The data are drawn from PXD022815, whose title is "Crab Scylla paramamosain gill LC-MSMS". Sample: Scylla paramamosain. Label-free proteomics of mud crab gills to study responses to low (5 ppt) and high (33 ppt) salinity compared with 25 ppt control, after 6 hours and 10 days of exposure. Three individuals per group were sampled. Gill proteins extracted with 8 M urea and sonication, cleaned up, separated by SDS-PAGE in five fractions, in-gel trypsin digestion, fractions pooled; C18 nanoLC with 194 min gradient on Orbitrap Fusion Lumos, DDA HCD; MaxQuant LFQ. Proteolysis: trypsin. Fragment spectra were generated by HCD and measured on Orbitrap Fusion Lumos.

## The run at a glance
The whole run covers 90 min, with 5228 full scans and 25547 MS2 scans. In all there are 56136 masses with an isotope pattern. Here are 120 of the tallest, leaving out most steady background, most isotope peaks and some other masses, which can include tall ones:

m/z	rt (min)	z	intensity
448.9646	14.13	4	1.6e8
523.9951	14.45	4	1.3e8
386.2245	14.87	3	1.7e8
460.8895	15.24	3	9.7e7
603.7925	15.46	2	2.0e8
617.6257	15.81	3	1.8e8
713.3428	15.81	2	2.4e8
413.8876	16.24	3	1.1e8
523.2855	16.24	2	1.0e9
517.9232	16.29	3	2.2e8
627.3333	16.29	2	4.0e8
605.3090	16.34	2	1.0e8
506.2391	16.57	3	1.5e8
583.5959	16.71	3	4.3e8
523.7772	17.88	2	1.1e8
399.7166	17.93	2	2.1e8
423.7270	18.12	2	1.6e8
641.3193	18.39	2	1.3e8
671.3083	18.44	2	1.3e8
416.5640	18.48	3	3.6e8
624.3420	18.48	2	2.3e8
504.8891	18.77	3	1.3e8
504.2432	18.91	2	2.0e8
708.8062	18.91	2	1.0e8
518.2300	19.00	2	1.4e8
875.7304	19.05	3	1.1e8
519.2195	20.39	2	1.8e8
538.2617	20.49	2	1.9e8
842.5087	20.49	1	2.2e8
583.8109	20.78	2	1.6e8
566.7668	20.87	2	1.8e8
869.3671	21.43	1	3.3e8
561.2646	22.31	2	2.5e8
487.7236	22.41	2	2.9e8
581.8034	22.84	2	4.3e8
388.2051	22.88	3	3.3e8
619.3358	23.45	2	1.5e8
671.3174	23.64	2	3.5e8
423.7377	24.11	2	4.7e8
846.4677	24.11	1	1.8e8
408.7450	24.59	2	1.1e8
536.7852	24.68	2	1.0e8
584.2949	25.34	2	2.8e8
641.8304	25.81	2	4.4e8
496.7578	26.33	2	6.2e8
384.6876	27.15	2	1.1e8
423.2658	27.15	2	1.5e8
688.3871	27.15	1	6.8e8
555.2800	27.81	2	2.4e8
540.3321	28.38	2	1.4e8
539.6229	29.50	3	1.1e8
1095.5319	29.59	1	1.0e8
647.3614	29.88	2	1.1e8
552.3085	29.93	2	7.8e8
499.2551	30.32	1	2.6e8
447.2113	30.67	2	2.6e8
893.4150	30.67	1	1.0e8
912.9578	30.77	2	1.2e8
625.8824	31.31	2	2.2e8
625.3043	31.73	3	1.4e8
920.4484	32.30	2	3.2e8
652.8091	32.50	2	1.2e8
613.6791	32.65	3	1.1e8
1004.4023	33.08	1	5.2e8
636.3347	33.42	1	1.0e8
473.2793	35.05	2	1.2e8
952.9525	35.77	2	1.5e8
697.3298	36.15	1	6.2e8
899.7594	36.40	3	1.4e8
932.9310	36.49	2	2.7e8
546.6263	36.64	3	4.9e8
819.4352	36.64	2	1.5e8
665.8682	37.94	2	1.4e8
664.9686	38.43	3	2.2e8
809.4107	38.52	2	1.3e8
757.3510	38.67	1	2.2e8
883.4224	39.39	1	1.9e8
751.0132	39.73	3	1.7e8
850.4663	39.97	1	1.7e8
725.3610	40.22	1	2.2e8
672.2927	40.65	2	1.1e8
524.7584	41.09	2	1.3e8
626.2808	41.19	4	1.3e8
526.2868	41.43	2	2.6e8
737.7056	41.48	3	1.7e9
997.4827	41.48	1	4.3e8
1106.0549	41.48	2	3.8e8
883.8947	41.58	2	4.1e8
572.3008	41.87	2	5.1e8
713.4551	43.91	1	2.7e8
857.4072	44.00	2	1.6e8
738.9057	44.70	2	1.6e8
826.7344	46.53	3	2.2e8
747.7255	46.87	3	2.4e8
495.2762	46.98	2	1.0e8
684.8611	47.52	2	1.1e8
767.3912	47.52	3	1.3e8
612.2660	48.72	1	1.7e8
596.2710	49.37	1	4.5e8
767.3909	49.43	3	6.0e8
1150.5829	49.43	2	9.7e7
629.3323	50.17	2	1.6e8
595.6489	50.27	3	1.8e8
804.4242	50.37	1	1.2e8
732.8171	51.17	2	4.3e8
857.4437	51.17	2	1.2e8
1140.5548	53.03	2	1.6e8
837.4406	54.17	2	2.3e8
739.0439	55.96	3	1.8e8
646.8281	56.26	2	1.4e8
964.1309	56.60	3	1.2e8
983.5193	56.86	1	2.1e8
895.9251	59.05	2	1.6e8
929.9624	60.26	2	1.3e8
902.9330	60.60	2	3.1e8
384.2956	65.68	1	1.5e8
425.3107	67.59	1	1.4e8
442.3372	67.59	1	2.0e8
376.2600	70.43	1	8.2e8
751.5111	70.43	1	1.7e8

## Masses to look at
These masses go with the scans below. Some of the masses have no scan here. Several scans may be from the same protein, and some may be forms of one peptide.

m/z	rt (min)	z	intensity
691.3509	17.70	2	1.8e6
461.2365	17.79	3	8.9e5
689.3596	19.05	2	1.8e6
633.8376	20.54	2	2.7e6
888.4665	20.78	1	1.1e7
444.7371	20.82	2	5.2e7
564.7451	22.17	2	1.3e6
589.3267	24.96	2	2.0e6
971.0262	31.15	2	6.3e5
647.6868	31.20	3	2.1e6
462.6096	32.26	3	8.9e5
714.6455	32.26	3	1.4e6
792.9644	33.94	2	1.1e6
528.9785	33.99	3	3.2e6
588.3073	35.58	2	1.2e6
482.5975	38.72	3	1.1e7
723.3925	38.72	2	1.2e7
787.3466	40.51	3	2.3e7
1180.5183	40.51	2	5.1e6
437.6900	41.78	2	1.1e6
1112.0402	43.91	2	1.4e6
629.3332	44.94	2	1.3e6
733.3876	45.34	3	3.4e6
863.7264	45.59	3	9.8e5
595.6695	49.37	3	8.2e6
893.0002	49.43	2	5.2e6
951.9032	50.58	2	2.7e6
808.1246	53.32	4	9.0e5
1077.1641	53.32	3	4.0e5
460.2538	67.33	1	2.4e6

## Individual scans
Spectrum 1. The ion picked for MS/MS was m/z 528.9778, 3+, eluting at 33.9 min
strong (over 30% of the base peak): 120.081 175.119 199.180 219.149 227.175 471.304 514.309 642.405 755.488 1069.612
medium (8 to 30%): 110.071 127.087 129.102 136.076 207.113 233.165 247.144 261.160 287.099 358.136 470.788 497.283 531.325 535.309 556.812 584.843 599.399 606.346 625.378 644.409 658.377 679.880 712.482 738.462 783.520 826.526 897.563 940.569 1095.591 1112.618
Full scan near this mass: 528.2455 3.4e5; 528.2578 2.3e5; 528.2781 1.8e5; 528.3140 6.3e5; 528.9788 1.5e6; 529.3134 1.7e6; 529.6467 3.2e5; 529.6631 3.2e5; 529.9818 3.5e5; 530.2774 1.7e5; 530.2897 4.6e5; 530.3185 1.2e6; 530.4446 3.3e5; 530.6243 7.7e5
Hits: no peptide assigned

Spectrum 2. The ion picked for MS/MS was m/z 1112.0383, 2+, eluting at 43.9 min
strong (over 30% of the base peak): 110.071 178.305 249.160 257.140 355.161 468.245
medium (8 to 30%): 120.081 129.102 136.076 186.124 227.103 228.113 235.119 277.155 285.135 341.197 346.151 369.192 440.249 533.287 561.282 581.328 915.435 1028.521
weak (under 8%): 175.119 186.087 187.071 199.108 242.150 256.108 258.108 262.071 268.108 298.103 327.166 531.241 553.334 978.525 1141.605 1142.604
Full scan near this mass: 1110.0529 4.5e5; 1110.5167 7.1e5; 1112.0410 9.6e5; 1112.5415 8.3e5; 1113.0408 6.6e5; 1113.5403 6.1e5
Hits: {"YLFHPEQLITGKEDAANNY": "leaning"}
Protein: Tubulin alpha chain (O3P69_017423, A0AAW0TYU5), if the peptide is right
Peak assignments: immonium H 110.071, immonium F 120.081, immonium Y 136.076, a2 249.160, int. DAA 258.108, b2 277.155, int. PEQ 355.161, int. PEQL 468.245, a4 533.287, b4 561.282, int. PEQLI 581.328, b7 915.435, b8 1028.521, b9 1141.605, b9 M+1 1142.604

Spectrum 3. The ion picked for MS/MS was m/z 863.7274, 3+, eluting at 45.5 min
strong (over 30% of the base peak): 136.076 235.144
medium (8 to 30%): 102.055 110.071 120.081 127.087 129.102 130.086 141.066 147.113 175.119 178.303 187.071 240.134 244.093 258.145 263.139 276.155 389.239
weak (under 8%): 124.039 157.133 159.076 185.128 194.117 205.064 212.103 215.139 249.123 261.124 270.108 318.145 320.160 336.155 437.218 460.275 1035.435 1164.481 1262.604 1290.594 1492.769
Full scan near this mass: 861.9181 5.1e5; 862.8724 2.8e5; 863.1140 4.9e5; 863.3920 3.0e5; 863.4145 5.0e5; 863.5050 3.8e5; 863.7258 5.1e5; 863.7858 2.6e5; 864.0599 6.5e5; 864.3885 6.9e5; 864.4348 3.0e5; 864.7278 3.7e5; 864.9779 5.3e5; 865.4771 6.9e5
Hits: {"YVGEGM(ox)EEGEFTEAREDLAALEK": "fairly confident"}
Protein: Tubulin alpha chain (O3P69_017423, A0AAW0TYU5)
Peak assignments: immonium E 102.055, immonium F 120.081, y1-H2O 129.102, y1-NH3 130.086, immonium Y 136.076, y1 147.113, int. LA-CO 157.133, int. GE-CO 159.076, int. LA 185.128, int. GE 187.071, int. GM(ox) 205.064, a2 235.144, int. GEG 244.093, int. FT 249.123, y2-H2O 258.145, b2 263.139, y2 276.155, b3 320.160, y3 389.239, y4 460.275, y13 1492.769

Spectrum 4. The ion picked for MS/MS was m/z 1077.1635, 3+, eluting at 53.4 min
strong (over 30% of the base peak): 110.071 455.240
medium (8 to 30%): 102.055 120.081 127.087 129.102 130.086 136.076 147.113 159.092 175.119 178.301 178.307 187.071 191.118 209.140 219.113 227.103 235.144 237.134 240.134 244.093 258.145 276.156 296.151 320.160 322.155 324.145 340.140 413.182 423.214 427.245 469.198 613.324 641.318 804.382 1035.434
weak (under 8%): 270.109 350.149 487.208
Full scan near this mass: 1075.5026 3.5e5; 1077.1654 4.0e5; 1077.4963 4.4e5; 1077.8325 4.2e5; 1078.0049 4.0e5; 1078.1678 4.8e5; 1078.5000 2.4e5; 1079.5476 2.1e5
Hits: {"AFVHWYVGEGM(ox)EEGEFTEAREDLAALEK": "tentative", "AFVHWYVSEGMEEGEFSEAREDLAALEK": "doubtful"}
Protein: Tubulin alpha chain (O3P69_017423, A0AAW0TYU5), if the peptide is right
Peak assignments under the best match: immonium E 102.055, immonium H 110.071, immonium F 120.081, y1-H2O 129.102, y1-NH3 130.086, immonium Y 136.076, y1 147.113, immonium W 159.092, int. GE 187.071, a2 191.118, int. VH-CO 209.140, b2 219.113, int. VH 237.134, int. GEG 244.093, y2-H2O 258.145, y2 276.156, int. HW-CO 296.151, int. YVG 320.160, int. WY-CO 322.155, int. HW 324.145, int. WY 350.149, int. VHW 423.214, a4 427.245, b4 455.240, int. HWY 487.208, a5 613.324, b5 641.318, b6 804.382

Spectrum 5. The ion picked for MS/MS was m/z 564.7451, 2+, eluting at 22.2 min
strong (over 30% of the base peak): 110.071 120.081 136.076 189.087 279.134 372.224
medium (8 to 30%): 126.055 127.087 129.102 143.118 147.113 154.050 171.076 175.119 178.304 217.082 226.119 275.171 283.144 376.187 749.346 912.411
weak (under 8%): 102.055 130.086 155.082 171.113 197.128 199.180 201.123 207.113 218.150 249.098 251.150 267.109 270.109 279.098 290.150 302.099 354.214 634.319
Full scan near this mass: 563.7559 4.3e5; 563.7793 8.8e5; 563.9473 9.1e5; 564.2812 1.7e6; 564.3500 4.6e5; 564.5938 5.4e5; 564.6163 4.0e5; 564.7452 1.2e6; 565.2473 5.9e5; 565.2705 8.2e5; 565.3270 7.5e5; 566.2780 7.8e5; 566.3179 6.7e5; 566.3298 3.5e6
Hits: {"SEYDFDPGAK": "confident"}
Protein: Angiotensin-converting enzyme (O3P69_018443, A0AAW0T211)
Peak assignments: immonium E 102.055, immonium F 120.081, int. PG-CO 127.087, y1-H2O 129.102, y1-NH3 130.086, immonium Y 136.076, y1 147.113, int. PG 155.082, a2 189.087, y2-NH3 201.123, b2 217.082, y2 218.150, int. PGA 226.119, int. DPG 270.109, y3 275.171, int. YD 279.098, y4-H2O 354.214, y4 372.224, y6 634.319, y7 749.346, y8 912.411

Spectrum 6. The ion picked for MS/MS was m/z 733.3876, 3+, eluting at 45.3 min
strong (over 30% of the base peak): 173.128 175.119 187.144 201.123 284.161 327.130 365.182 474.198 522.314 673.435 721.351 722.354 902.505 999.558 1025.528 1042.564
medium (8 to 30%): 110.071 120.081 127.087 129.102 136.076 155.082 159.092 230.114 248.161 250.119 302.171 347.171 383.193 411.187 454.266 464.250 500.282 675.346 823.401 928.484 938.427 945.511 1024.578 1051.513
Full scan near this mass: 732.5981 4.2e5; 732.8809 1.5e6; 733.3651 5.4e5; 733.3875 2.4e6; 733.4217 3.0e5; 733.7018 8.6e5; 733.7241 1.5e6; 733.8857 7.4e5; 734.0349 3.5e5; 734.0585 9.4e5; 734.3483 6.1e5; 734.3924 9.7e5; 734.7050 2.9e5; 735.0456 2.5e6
Hits: unidentified

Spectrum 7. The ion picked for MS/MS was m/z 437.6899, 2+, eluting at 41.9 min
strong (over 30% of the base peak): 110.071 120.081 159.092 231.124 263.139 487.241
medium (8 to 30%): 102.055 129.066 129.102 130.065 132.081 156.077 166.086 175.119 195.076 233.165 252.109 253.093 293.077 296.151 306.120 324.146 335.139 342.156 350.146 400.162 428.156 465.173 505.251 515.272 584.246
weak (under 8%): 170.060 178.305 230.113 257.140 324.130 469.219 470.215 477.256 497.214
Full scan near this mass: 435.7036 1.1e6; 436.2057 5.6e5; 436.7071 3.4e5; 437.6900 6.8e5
Hits: {"DPDHFPF": "tentative"}
Protein: Ras-related protein Rab-7a (O3P69_004195, A0AAW0UFJ4), if the peptide is right
Peak assignments: immonium H 110.071, immonium F 120.081, y1 166.086, b2-H2O 195.076, y2 263.139, int. PDH 350.146, int. DHF 400.162, b4 465.173, int. PDHF 497.214

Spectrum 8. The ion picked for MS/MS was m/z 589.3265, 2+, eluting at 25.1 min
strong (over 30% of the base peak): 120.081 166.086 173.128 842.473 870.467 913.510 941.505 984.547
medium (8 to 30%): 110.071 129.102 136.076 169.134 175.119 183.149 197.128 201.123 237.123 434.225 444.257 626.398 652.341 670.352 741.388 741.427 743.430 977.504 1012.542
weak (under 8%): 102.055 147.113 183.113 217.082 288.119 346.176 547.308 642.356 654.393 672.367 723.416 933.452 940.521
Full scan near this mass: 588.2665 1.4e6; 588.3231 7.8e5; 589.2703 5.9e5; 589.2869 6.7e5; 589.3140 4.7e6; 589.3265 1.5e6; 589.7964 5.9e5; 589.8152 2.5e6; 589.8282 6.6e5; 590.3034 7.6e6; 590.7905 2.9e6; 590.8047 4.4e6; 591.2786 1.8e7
Hits: {"VTYAPVISAEK": "fairly confident"}
Protein: Tubulin alpha chain (O3P69_017423, A0AAW0TYU5)
Peak assignments: immonium E 102.055, y1-H2O 129.102, immonium Y 136.076, y1 147.113, a2 173.128, b2-H2O 183.113, b2 201.123, b3-H2O 346.176, y4 434.225, y5 547.308, y7 743.430

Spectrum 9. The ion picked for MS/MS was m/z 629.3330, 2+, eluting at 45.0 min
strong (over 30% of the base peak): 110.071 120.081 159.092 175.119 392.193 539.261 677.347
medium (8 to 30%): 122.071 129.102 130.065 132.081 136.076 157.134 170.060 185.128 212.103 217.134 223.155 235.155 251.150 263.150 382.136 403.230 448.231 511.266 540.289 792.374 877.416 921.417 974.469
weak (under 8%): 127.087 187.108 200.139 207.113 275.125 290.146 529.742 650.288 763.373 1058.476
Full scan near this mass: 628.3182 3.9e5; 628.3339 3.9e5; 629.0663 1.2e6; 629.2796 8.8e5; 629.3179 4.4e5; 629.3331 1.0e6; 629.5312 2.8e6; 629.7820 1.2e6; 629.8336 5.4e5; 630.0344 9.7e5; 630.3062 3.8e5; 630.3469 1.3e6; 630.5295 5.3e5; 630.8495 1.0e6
Hits: {"ALVPNISDWSR": "confident"}
Protein: Triosephosphate isomerase (A0A1L5YRA2)
Peak assignments: a2 157.134, immonium W 159.092, y1 175.119, b2 185.128, y3 448.231, y5 650.288, y6 763.373, y7 877.416, y8 974.469

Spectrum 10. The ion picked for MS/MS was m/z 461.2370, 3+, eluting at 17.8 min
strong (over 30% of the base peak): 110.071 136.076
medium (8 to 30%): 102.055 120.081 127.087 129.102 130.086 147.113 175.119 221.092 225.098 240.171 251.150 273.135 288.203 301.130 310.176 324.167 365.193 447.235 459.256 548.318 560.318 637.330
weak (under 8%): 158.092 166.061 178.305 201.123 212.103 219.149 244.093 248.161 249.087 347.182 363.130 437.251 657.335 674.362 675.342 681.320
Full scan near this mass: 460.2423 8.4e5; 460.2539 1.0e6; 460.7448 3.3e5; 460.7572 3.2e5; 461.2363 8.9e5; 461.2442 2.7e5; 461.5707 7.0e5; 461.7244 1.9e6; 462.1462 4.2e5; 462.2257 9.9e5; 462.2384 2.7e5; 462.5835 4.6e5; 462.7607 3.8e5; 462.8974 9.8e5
Hits: {"SHVIEDLEPNTK": "confident"}
Protein: Uncharacterized protein (O3P69_012181, A0AAW0TD18)
Peak assignments: immonium E 102.055, immonium H 110.071, y1-H2O 129.102, y1-NH3 130.086, y1 147.113, b2 225.098, y2 248.161, b3 324.167, b4 437.251, y4 459.256, b6 681.320

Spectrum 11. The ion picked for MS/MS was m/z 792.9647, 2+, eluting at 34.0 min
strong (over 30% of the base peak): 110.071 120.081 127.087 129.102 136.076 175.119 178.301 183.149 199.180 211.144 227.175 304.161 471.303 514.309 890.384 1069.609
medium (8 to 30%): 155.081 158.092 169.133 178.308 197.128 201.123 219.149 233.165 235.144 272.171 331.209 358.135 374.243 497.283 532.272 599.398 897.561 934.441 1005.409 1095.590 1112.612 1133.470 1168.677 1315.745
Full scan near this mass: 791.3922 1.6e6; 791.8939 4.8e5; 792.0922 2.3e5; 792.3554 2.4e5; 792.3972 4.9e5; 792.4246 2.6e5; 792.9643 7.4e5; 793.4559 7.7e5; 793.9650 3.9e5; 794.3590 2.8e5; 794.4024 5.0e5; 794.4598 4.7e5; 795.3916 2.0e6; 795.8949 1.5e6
Hits: unassigned

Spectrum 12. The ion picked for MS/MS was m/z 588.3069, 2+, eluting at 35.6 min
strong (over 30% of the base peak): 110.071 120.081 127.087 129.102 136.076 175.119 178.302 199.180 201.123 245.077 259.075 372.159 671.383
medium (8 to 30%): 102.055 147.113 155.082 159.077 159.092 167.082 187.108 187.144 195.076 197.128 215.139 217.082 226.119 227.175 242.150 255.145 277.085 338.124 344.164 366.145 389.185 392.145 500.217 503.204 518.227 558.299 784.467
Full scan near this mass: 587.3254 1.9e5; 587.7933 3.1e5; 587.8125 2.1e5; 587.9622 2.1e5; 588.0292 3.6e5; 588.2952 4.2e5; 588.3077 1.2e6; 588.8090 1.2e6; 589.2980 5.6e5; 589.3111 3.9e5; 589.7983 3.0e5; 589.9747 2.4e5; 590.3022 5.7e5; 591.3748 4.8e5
Hits: {"DEFLIQASPR": "confident"}
Protein: Ras-related protein Rab-7a (O3P69_004195, A0AAW0UFJ4)
Peak assignments: immonium E 102.055, immonium F 120.081, y1 175.119, a2 217.082, b2 245.077, y2-NH3 255.145, b3 392.145, y5 558.299, y6 671.383, y7 784.467

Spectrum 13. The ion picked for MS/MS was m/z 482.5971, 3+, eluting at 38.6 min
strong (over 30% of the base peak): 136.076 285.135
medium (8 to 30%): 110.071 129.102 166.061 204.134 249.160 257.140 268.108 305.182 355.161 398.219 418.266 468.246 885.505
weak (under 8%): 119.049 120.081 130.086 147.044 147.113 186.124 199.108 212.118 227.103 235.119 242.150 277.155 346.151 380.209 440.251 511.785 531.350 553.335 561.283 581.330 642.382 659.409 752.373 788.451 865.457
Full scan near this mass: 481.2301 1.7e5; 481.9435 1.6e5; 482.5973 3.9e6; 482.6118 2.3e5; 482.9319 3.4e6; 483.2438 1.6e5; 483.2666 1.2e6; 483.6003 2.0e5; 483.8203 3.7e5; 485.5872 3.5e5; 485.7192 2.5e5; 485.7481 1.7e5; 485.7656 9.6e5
Hits: {"YLFHPEQLITGK": "confident"}
Protein: Tubulin alpha chain (O3P69_017423, A0AAW0TYU5)
Peak assignments: immonium H 110.071, immonium F 120.081, y1-H2O 129.102, y1-NH3 130.086, immonium Y 136.076, y1 147.113, y2-H2O 186.124, int. PE-CO 199.108, y2 204.134, int. PE 227.103, int. HP 235.119, int. QL 242.150, a2 249.160, int. FH-CO 257.140, b2 277.155, int. FH 285.135, y3 305.182, int. PEQ 355.161, int. LFH 398.219, y4 418.266, int. PEQL 468.246, y9²⁺ 511.785, y5 531.350, b4 561.283, int. PEQLI 581.330, y6-NH3 642.382, y6 659.409, y7 788.451, y8 885.505

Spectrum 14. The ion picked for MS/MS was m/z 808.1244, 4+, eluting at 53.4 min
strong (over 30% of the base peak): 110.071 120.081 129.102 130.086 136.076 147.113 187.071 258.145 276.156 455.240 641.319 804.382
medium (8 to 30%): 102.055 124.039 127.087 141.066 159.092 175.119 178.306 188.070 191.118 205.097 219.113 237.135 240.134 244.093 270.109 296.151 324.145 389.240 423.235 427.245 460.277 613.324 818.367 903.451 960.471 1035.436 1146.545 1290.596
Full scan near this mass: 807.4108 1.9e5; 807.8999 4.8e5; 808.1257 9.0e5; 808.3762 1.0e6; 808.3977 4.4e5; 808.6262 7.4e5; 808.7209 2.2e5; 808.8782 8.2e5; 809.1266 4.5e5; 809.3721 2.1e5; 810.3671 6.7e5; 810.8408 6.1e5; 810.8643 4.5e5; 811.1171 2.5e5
Compared with scan 3, this peptide measures about 640.31 Da heavier. Recurring here: that scan's y1, y2, y3 and y4. Moved by the same mass: scan 3's b2 to 903.451 (b7 here), b3 to 960.471 (b8 here).
Hits: {"AFVHWYVGEGM(ox)EEGEFTEAREDLAALEK": "fairly confident"}
Protein: Tubulin alpha chain (O3P69_017423, A0AAW0TYU5)
Peak assignments: immonium E 102.055, immonium H 110.071, immonium F 120.081, y1-H2O 129.102, y1-NH3 130.086, immonium Y 136.076, y1 147.113, immonium W 159.092, int. GE 187.071, a2 191.118, b2 219.113, int. VH 237.135, int. GEG 244.093, y2-H2O 258.145, y2 276.156, int. HW-CO 296.151, int. HW 324.145, y3 389.240, a4 427.245, b4 455.240, y4 460.277, a5 613.324, b5 641.319, b6 804.382, b7 903.451, b8 960.471, b10 1146.545

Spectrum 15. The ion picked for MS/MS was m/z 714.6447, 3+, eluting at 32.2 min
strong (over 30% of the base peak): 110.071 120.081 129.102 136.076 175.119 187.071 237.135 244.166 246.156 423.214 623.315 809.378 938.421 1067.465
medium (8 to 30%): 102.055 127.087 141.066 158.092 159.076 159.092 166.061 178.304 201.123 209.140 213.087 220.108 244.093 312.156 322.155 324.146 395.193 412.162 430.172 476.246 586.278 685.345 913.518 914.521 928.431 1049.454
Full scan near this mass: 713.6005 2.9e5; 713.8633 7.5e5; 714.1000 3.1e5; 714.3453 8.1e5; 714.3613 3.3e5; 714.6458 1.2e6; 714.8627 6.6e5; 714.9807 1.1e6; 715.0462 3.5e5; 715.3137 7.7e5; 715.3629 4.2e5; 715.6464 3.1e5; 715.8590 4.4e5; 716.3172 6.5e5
Hits: {"VHWYVGEGM(ox)EEGEFTEAR": "confident"}
Protein: Tubulin alpha chain (O3P69_017423, A0AAW0TYU5)
Peak assignments: immonium E 102.055, immonium H 110.071, immonium F 120.081, immonium Y 136.076, y1-NH3 158.092, int. GE-CO 159.076, immonium W 159.092, y1 175.119, int. GE 187.071, a2 209.140, b2 237.135, int. GEG 244.093, y2 246.156, int. HW 324.146, b3 423.214, y4 476.246, b4 586.278, y5 623.315, b5 685.345, y7 809.378, b8 928.431, y8 938.421, y9-H2O 1049.454, y9 1067.465

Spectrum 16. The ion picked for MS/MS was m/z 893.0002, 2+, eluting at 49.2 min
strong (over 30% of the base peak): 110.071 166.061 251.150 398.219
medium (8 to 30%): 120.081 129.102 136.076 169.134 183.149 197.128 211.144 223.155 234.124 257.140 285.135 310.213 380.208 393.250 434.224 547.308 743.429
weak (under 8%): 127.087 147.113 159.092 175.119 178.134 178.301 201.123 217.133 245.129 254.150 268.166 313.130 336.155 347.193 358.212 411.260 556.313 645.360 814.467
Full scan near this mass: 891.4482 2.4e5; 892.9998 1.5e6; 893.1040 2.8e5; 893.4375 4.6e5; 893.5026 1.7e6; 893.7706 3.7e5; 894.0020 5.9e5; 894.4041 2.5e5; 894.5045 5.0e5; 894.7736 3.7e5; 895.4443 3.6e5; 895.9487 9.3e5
Compared with scan 8, the neutral mass is about 607.35 Da heavier. The peaks in common include scan 8's y1, y4, y5 and y7.
Hits: {"IHFPLVTYAPVISAEK": "confident"}
Protein: Tubulin alpha chain (O3P69_017423, A0AAW0TYU5)
Peak assignments: immonium H 110.071, immonium F 120.081, y1-H2O 129.102, immonium Y 136.076, y1 147.113, int. PV-CO 169.134, int. PL-CO 183.149, int. PV 197.128, int. VT 201.123, int. PL 211.144, int. FP-CO 217.133, a2 223.155, int. FP 245.129, b2 251.150, int. HF-CO 257.140, int. APV 268.166, int. HF 285.135, int. PLV 310.213, int. TYA 336.155, y3 347.193, int. FPL 358.212, b3-H2O 380.208, b3 398.219, int. PLVT 411.260, y4 434.224, y5 547.308, int. PLVTYA 645.360, y7 743.429, y8 814.467

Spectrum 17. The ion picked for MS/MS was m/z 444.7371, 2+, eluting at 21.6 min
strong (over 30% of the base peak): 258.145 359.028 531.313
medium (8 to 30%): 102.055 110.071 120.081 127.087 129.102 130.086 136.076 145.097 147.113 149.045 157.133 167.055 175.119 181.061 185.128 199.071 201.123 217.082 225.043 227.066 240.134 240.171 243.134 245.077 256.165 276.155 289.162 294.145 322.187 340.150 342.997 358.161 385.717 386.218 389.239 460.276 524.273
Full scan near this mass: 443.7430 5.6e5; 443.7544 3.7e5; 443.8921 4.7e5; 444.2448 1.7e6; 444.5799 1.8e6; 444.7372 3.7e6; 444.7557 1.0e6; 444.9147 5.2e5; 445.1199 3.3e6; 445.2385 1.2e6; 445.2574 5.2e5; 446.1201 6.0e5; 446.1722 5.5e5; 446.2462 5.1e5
Against scan 3, this peptide measures about 1700.70 Da lighter. The peaks in common include scan 3's y1, y2, y3 and y4.
Hits: {"EDLAALEK": "confident"}
Protein: Tubulin alpha chain (O3P69_017423, A0AAW0TYU5)
Peak assignments: a1 102.055, y1-H2O 129.102, y1-NH3 130.086, y1 147.113, a2 217.082, b2-H2O 227.066, b2 245.077, int. LAA 256.165, y2-H2O 258.145, y2 276.155, b3-H2O 340.150, b3 358.161, y3 389.239, y4 460.276, y5 531.313

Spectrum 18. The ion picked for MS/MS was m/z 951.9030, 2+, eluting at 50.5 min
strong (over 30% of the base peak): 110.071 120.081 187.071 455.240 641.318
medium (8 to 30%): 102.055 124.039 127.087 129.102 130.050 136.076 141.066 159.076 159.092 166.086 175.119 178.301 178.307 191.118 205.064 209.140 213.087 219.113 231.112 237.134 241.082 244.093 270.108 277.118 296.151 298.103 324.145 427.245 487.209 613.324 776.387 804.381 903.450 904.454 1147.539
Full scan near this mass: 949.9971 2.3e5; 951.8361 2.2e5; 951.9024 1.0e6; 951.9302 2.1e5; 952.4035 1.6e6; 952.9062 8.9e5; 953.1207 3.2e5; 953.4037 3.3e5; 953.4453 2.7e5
Compared with scan 14, the neutral mass is about 1326.68 Da lighter. Shared peaks include scan 14's b2, b4, b5, b6 and b7.
Hits: {"AFVHWYVGEGM(ox)EEGEF": "fairly confident"}
Protein: Tubulin alpha chain (O3P69_017423, A0AAW0TYU5)
Peak assignments: immonium E 102.055, immonium H 110.071, immonium F 120.081, immonium Y 136.076, int. GE-CO 159.076, immonium W 159.092, y1 166.086, int. GE 187.071, a2 191.118, int. GM(ox) 205.064, int. VH-CO 209.140, b2 219.113, int. VH 237.134, int. GEG 244.093, y2-H2O 277.118, int. HW-CO 296.151, int. HW 324.145, a4 427.245, b4 455.240, int. HWY 487.209, a5 613.324, b5 641.318, a6 776.387, b6 804.381, b7 903.450, b7 M+1 904.454

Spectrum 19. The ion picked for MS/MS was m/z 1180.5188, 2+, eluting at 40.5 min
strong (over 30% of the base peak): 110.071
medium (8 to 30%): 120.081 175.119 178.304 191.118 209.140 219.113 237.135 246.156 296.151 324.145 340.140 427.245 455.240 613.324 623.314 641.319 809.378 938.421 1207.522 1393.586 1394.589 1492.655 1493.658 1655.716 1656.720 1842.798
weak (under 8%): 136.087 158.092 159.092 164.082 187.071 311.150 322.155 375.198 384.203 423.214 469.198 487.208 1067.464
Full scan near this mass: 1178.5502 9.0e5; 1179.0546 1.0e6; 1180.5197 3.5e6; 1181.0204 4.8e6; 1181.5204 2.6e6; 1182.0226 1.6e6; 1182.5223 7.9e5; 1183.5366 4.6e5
Relative to scan 15, this peptide measures about 218.11 Da heavier. Shared peaks include scan 15's y1, y2, y5, y7, y8 and y9. Moved by the same mass: that scan's b2 to 455.240 (b4 here), b3 to 641.319 (b5 here).
Hits: {"AFVHWYVGEGM(ox)EEGEFTEAR": "confident"}
Protein: Tubulin alpha chain (O3P69_017423, A0AAW0TYU5)
Peak assignments: immonium H 110.071, immonium F 120.081, y1-NH3 158.092, immonium W 159.092, y1 175.119, int. GE 187.071, a2 191.118, int. VH-CO 209.140, b2 219.113, int. VH 237.135, y2 246.156, int. HW-CO 296.151, int. HW 324.145, y3 375.198, int. FVH 384.203, int. VHW 423.214, a4 427.245, b4 455.240, int. HWY 487.208, a5 613.324, y5 623.314, b5 641.319, y7 809.378, y8 938.421, y9 1067.464, y11-CH4SO 1207.522, y13-CH4SO 1393.586, y13-CH4SO M+1 1394.589, y14-CH4SO 1492.655, y14-CH4SO M+1 1493.658, y15-CH4SO 1655.716, y15-CH4SO M+1 1656.720

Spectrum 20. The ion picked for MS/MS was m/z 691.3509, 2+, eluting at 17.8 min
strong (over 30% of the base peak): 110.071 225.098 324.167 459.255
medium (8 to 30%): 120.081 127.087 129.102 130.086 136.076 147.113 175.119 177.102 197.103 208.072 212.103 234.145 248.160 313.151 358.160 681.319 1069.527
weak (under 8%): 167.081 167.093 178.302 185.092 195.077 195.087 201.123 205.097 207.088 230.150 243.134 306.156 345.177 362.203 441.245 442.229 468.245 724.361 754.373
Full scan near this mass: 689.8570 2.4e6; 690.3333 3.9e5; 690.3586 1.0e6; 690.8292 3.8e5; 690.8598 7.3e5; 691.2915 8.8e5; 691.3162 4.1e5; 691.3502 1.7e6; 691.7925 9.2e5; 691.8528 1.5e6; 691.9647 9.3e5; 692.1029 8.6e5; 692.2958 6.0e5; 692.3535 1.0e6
The same neutral mass as scan 10, in a different charge state and at about the same time. Shared peaks include that scan's b2, b3, b6, y1, y2 and y4.
Hits: {"SHVIEDLEPNTK": "confident"}
Protein: Uncharacterized protein (O3P69_012181, A0AAW0TD18)
Peak assignments: immonium H 110.071, y1-H2O 129.102, y1-NH3 130.086, y1 147.113, a2 197.103, b2-H2O 207.088, int. PN 212.103, b2 225.098, y2-H2O 230.150, int. IE 243.134, y2 248.160, b3-H2O 306.156, int. PNT 313.151, b3 324.167, y3-NH3 345.177, int. IED 358.160, y3 362.203, y4-H2O 441.245, y4-NH3 442.229, y4 459.255, b6 681.319

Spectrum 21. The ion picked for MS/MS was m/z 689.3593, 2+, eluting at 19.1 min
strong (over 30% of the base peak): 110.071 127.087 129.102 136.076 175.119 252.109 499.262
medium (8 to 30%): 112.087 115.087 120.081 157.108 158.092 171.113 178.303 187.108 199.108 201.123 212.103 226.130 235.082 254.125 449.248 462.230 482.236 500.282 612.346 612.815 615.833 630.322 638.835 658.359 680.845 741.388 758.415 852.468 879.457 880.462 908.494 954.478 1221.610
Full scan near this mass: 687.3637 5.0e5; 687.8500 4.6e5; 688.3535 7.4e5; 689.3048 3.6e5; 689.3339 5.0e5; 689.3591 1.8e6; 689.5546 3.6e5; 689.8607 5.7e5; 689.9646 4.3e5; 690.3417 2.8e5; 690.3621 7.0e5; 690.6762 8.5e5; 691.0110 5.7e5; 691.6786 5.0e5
Hits: {"RNLDIERPTYT": "confident"}
Protein: Tubulin alpha chain (O3P69_017423, A0AAW0TYU5)
Peak assignments: immonium R-NH3 112.087, immonium Y 136.076, b2-NH3 254.125, b7²⁺ 449.248, b4-NH3 482.236, b4 499.262, b5 612.346, precursor-NH3²⁺ 680.845, b6 741.388, y7 879.457, b7-NH3 880.462, y10 1221.610

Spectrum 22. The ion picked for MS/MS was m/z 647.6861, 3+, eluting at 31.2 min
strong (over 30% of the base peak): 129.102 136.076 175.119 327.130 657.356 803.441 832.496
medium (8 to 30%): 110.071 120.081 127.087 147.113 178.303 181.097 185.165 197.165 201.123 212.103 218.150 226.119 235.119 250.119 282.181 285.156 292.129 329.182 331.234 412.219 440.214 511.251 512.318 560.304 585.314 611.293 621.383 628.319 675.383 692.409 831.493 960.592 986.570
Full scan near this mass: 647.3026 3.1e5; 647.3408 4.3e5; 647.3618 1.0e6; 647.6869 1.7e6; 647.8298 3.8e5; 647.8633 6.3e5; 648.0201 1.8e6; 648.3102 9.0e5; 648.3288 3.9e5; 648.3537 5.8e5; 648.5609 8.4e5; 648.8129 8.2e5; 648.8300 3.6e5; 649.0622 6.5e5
Hits: {"KVGINYQPPTSVPGGDLAK": "fairly confident"}
Protein: Tubulin alpha chain (O3P69_017423, A0AAW0TYU5)
Peak assignments: y1-H2O 129.102, immonium Y 136.076, y1 147.113, y2-NH3 201.123, int. PGG 212.103, y2 218.150, int. GIN 285.156, int. PGGD 327.130, y7²⁺ 329.182, y3 331.234, int. PGGDL 440.214, int. PGGDLA 511.251, b5 512.318, y6 560.304, y7 657.356, b6 675.383, b7 803.441

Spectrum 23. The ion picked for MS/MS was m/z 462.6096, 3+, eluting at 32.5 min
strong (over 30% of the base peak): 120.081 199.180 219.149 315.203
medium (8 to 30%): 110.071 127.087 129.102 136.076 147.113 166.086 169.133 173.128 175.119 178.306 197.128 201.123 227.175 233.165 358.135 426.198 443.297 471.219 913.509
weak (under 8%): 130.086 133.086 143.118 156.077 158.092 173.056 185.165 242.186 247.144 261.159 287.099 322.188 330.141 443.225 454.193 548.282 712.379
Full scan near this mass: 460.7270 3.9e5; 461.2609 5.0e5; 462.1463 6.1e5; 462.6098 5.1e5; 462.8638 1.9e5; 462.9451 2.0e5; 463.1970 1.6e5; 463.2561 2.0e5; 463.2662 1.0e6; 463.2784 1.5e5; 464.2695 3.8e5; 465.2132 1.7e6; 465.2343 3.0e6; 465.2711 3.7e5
Hits: {"ILFVGDNALKPAK": "fairly confident"}
Protein: Uncharacterized protein (O3P69_012181, A0AAW0TD18)
Peak assignments: immonium F 120.081, y1-H2O 129.102, y1-NH3 130.086, y1 147.113, int. GD 173.056, a2 199.180, y2-NH3 201.123, int. FV-CO 219.149, b2 227.175, int. LF-CO 233.165, int. LK 242.186, int. FV 247.144, int. LF 261.159, int. GDN 287.099, y3 315.203, int. GDNA 358.135, y4 443.297, y9 913.509

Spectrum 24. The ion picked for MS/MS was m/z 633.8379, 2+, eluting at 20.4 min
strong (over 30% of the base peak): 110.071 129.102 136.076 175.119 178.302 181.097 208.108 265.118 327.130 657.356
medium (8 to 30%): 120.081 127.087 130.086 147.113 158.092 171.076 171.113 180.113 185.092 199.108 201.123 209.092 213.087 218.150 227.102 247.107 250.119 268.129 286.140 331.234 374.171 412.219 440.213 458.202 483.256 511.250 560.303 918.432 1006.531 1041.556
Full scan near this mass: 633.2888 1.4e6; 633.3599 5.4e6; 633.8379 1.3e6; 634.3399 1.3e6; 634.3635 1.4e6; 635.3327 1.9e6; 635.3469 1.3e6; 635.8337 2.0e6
Compared with scan 22, the neutral mass is about 674.38 Da lighter. Shared peaks include scan 22's y1, y2, y3, y6 and y7.
Hits: {"QPPTSVPGGDLAK": "confident"}
Protein: Tubulin alpha chain (O3P69_017423, A0AAW0TYU5)
Peak assignments: y1-H2O 129.102, y1-NH3 130.086, y1 147.113, y2-NH3 201.123, b2-H2O 208.108, b2-NH3 209.092, y2 218.150, int. PTS-H2O 268.129, int. PTS 286.140, int. PGGD 327.130, y3 331.234, int. PGGDL 440.213, a5 483.256, b5 511.250, y6 560.303, y7 657.356, b10-H2O 918.432, y11 1041.556

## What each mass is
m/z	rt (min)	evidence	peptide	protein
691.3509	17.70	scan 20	SHVIEDLEPNTK	Uncharacterized protein (A0AAW0TD18)
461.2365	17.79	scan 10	SHVIEDLEPNTK	Uncharacterized protein (A0AAW0TD18)
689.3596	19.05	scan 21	RNLDIERPTYT	Tubulin alpha chain (A0AAW0TYU5)
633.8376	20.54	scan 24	QPPTSVPGGDLAK	Tubulin alpha chain (A0AAW0TYU5)
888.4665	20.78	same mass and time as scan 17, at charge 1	EDLAALEK	Tubulin alpha chain (A0AAW0TYU5)
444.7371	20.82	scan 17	EDLAALEK	Tubulin alpha chain (A0AAW0TYU5)
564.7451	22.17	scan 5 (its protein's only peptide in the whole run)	SEYDFDPGAK	Angiotensin-converting enzyme (A0AAW0T211) (rests on one peptide)
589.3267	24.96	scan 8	VTYAPVISAEK	Tubulin alpha chain (A0AAW0TYU5)
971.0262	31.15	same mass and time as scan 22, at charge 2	KVGINYQPPTSVPGGDLAK	Tubulin alpha chain (A0AAW0TYU5)
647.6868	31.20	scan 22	KVGINYQPPTSVPGGDLAK	Tubulin alpha chain (A0AAW0TYU5)
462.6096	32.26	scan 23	ILFVGDNALKPAK	Uncharacterized protein (A0AAW0TD18)
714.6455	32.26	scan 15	VHWYVGEGM(ox)EEGEFTEAR	Tubulin alpha chain (A0AAW0TYU5)
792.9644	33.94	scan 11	unknown	-
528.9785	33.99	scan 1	unknown	-
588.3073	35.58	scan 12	DEFLIQASPR	Ras-related protein Rab-7a (A0AAW0UFJ4)
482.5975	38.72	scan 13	YLFHPEQLITGK	Tubulin alpha chain (A0AAW0TYU5)
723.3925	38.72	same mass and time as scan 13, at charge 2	YLFHPEQLITGK	Tubulin alpha chain (A0AAW0TYU5)
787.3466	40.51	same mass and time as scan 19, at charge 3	AFVHWYVGEGM(ox)EEGEFTEAR	Tubulin alpha chain (A0AAW0TYU5)
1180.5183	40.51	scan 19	AFVHWYVGEGM(ox)EEGEFTEAR	Tubulin alpha chain (A0AAW0TYU5)
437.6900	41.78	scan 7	DPDHFPF (only a guess)	Ras-related protein Rab-7a (A0AAW0UFJ4), if the peptide is right
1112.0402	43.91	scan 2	YLFHPEQLITGKEDAANNY (uncertain)	Tubulin alpha chain (A0AAW0TYU5), if the peptide is right
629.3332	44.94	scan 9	ALVPNISDWSR	Triosephosphate isomerase (A0A1L5YRA2)
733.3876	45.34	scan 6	unknown	-
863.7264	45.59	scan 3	YVGEGM(ox)EEGEFTEAREDLAALEK	Tubulin alpha chain (A0AAW0TYU5)
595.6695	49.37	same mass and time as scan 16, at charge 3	IHFPLVTYAPVISAEK	Tubulin alpha chain (A0AAW0TYU5)
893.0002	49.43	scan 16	IHFPLVTYAPVISAEK	Tubulin alpha chain (A0AAW0TYU5)
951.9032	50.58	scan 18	AFVHWYVGEGM(ox)EEGEF	Tubulin alpha chain (A0AAW0TYU5)
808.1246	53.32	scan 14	AFVHWYVGEGM(ox)EEGEFTEAREDLAALEK	Tubulin alpha chain (A0AAW0TYU5)
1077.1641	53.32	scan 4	AFVHWYVGEGM(ox)EEGEFTEAREDLAALEK (only a guess)	Tubulin alpha chain (A0AAW0TYU5), if the peptide is right
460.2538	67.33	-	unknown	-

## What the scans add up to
- Scans 3, 8, 13, 14, 15, 16, 17, 18, 19, 21, 22 and 24: 12 peptides of Tubulin alpha chain (O3P69_017423, A0AAW0TYU5). These scans cover residues 112-123, 242-252, 292-307, 379-397 and 430-457 of its 476 residues. Scans 2 and 4 may belong here too.
- Scans 10, 20 and 23: 2 peptides of Uncharacterized protein (O3P69_012181, A0AAW0TD18). These scans cover residues 89-101 and 466-477 of its 566 residues.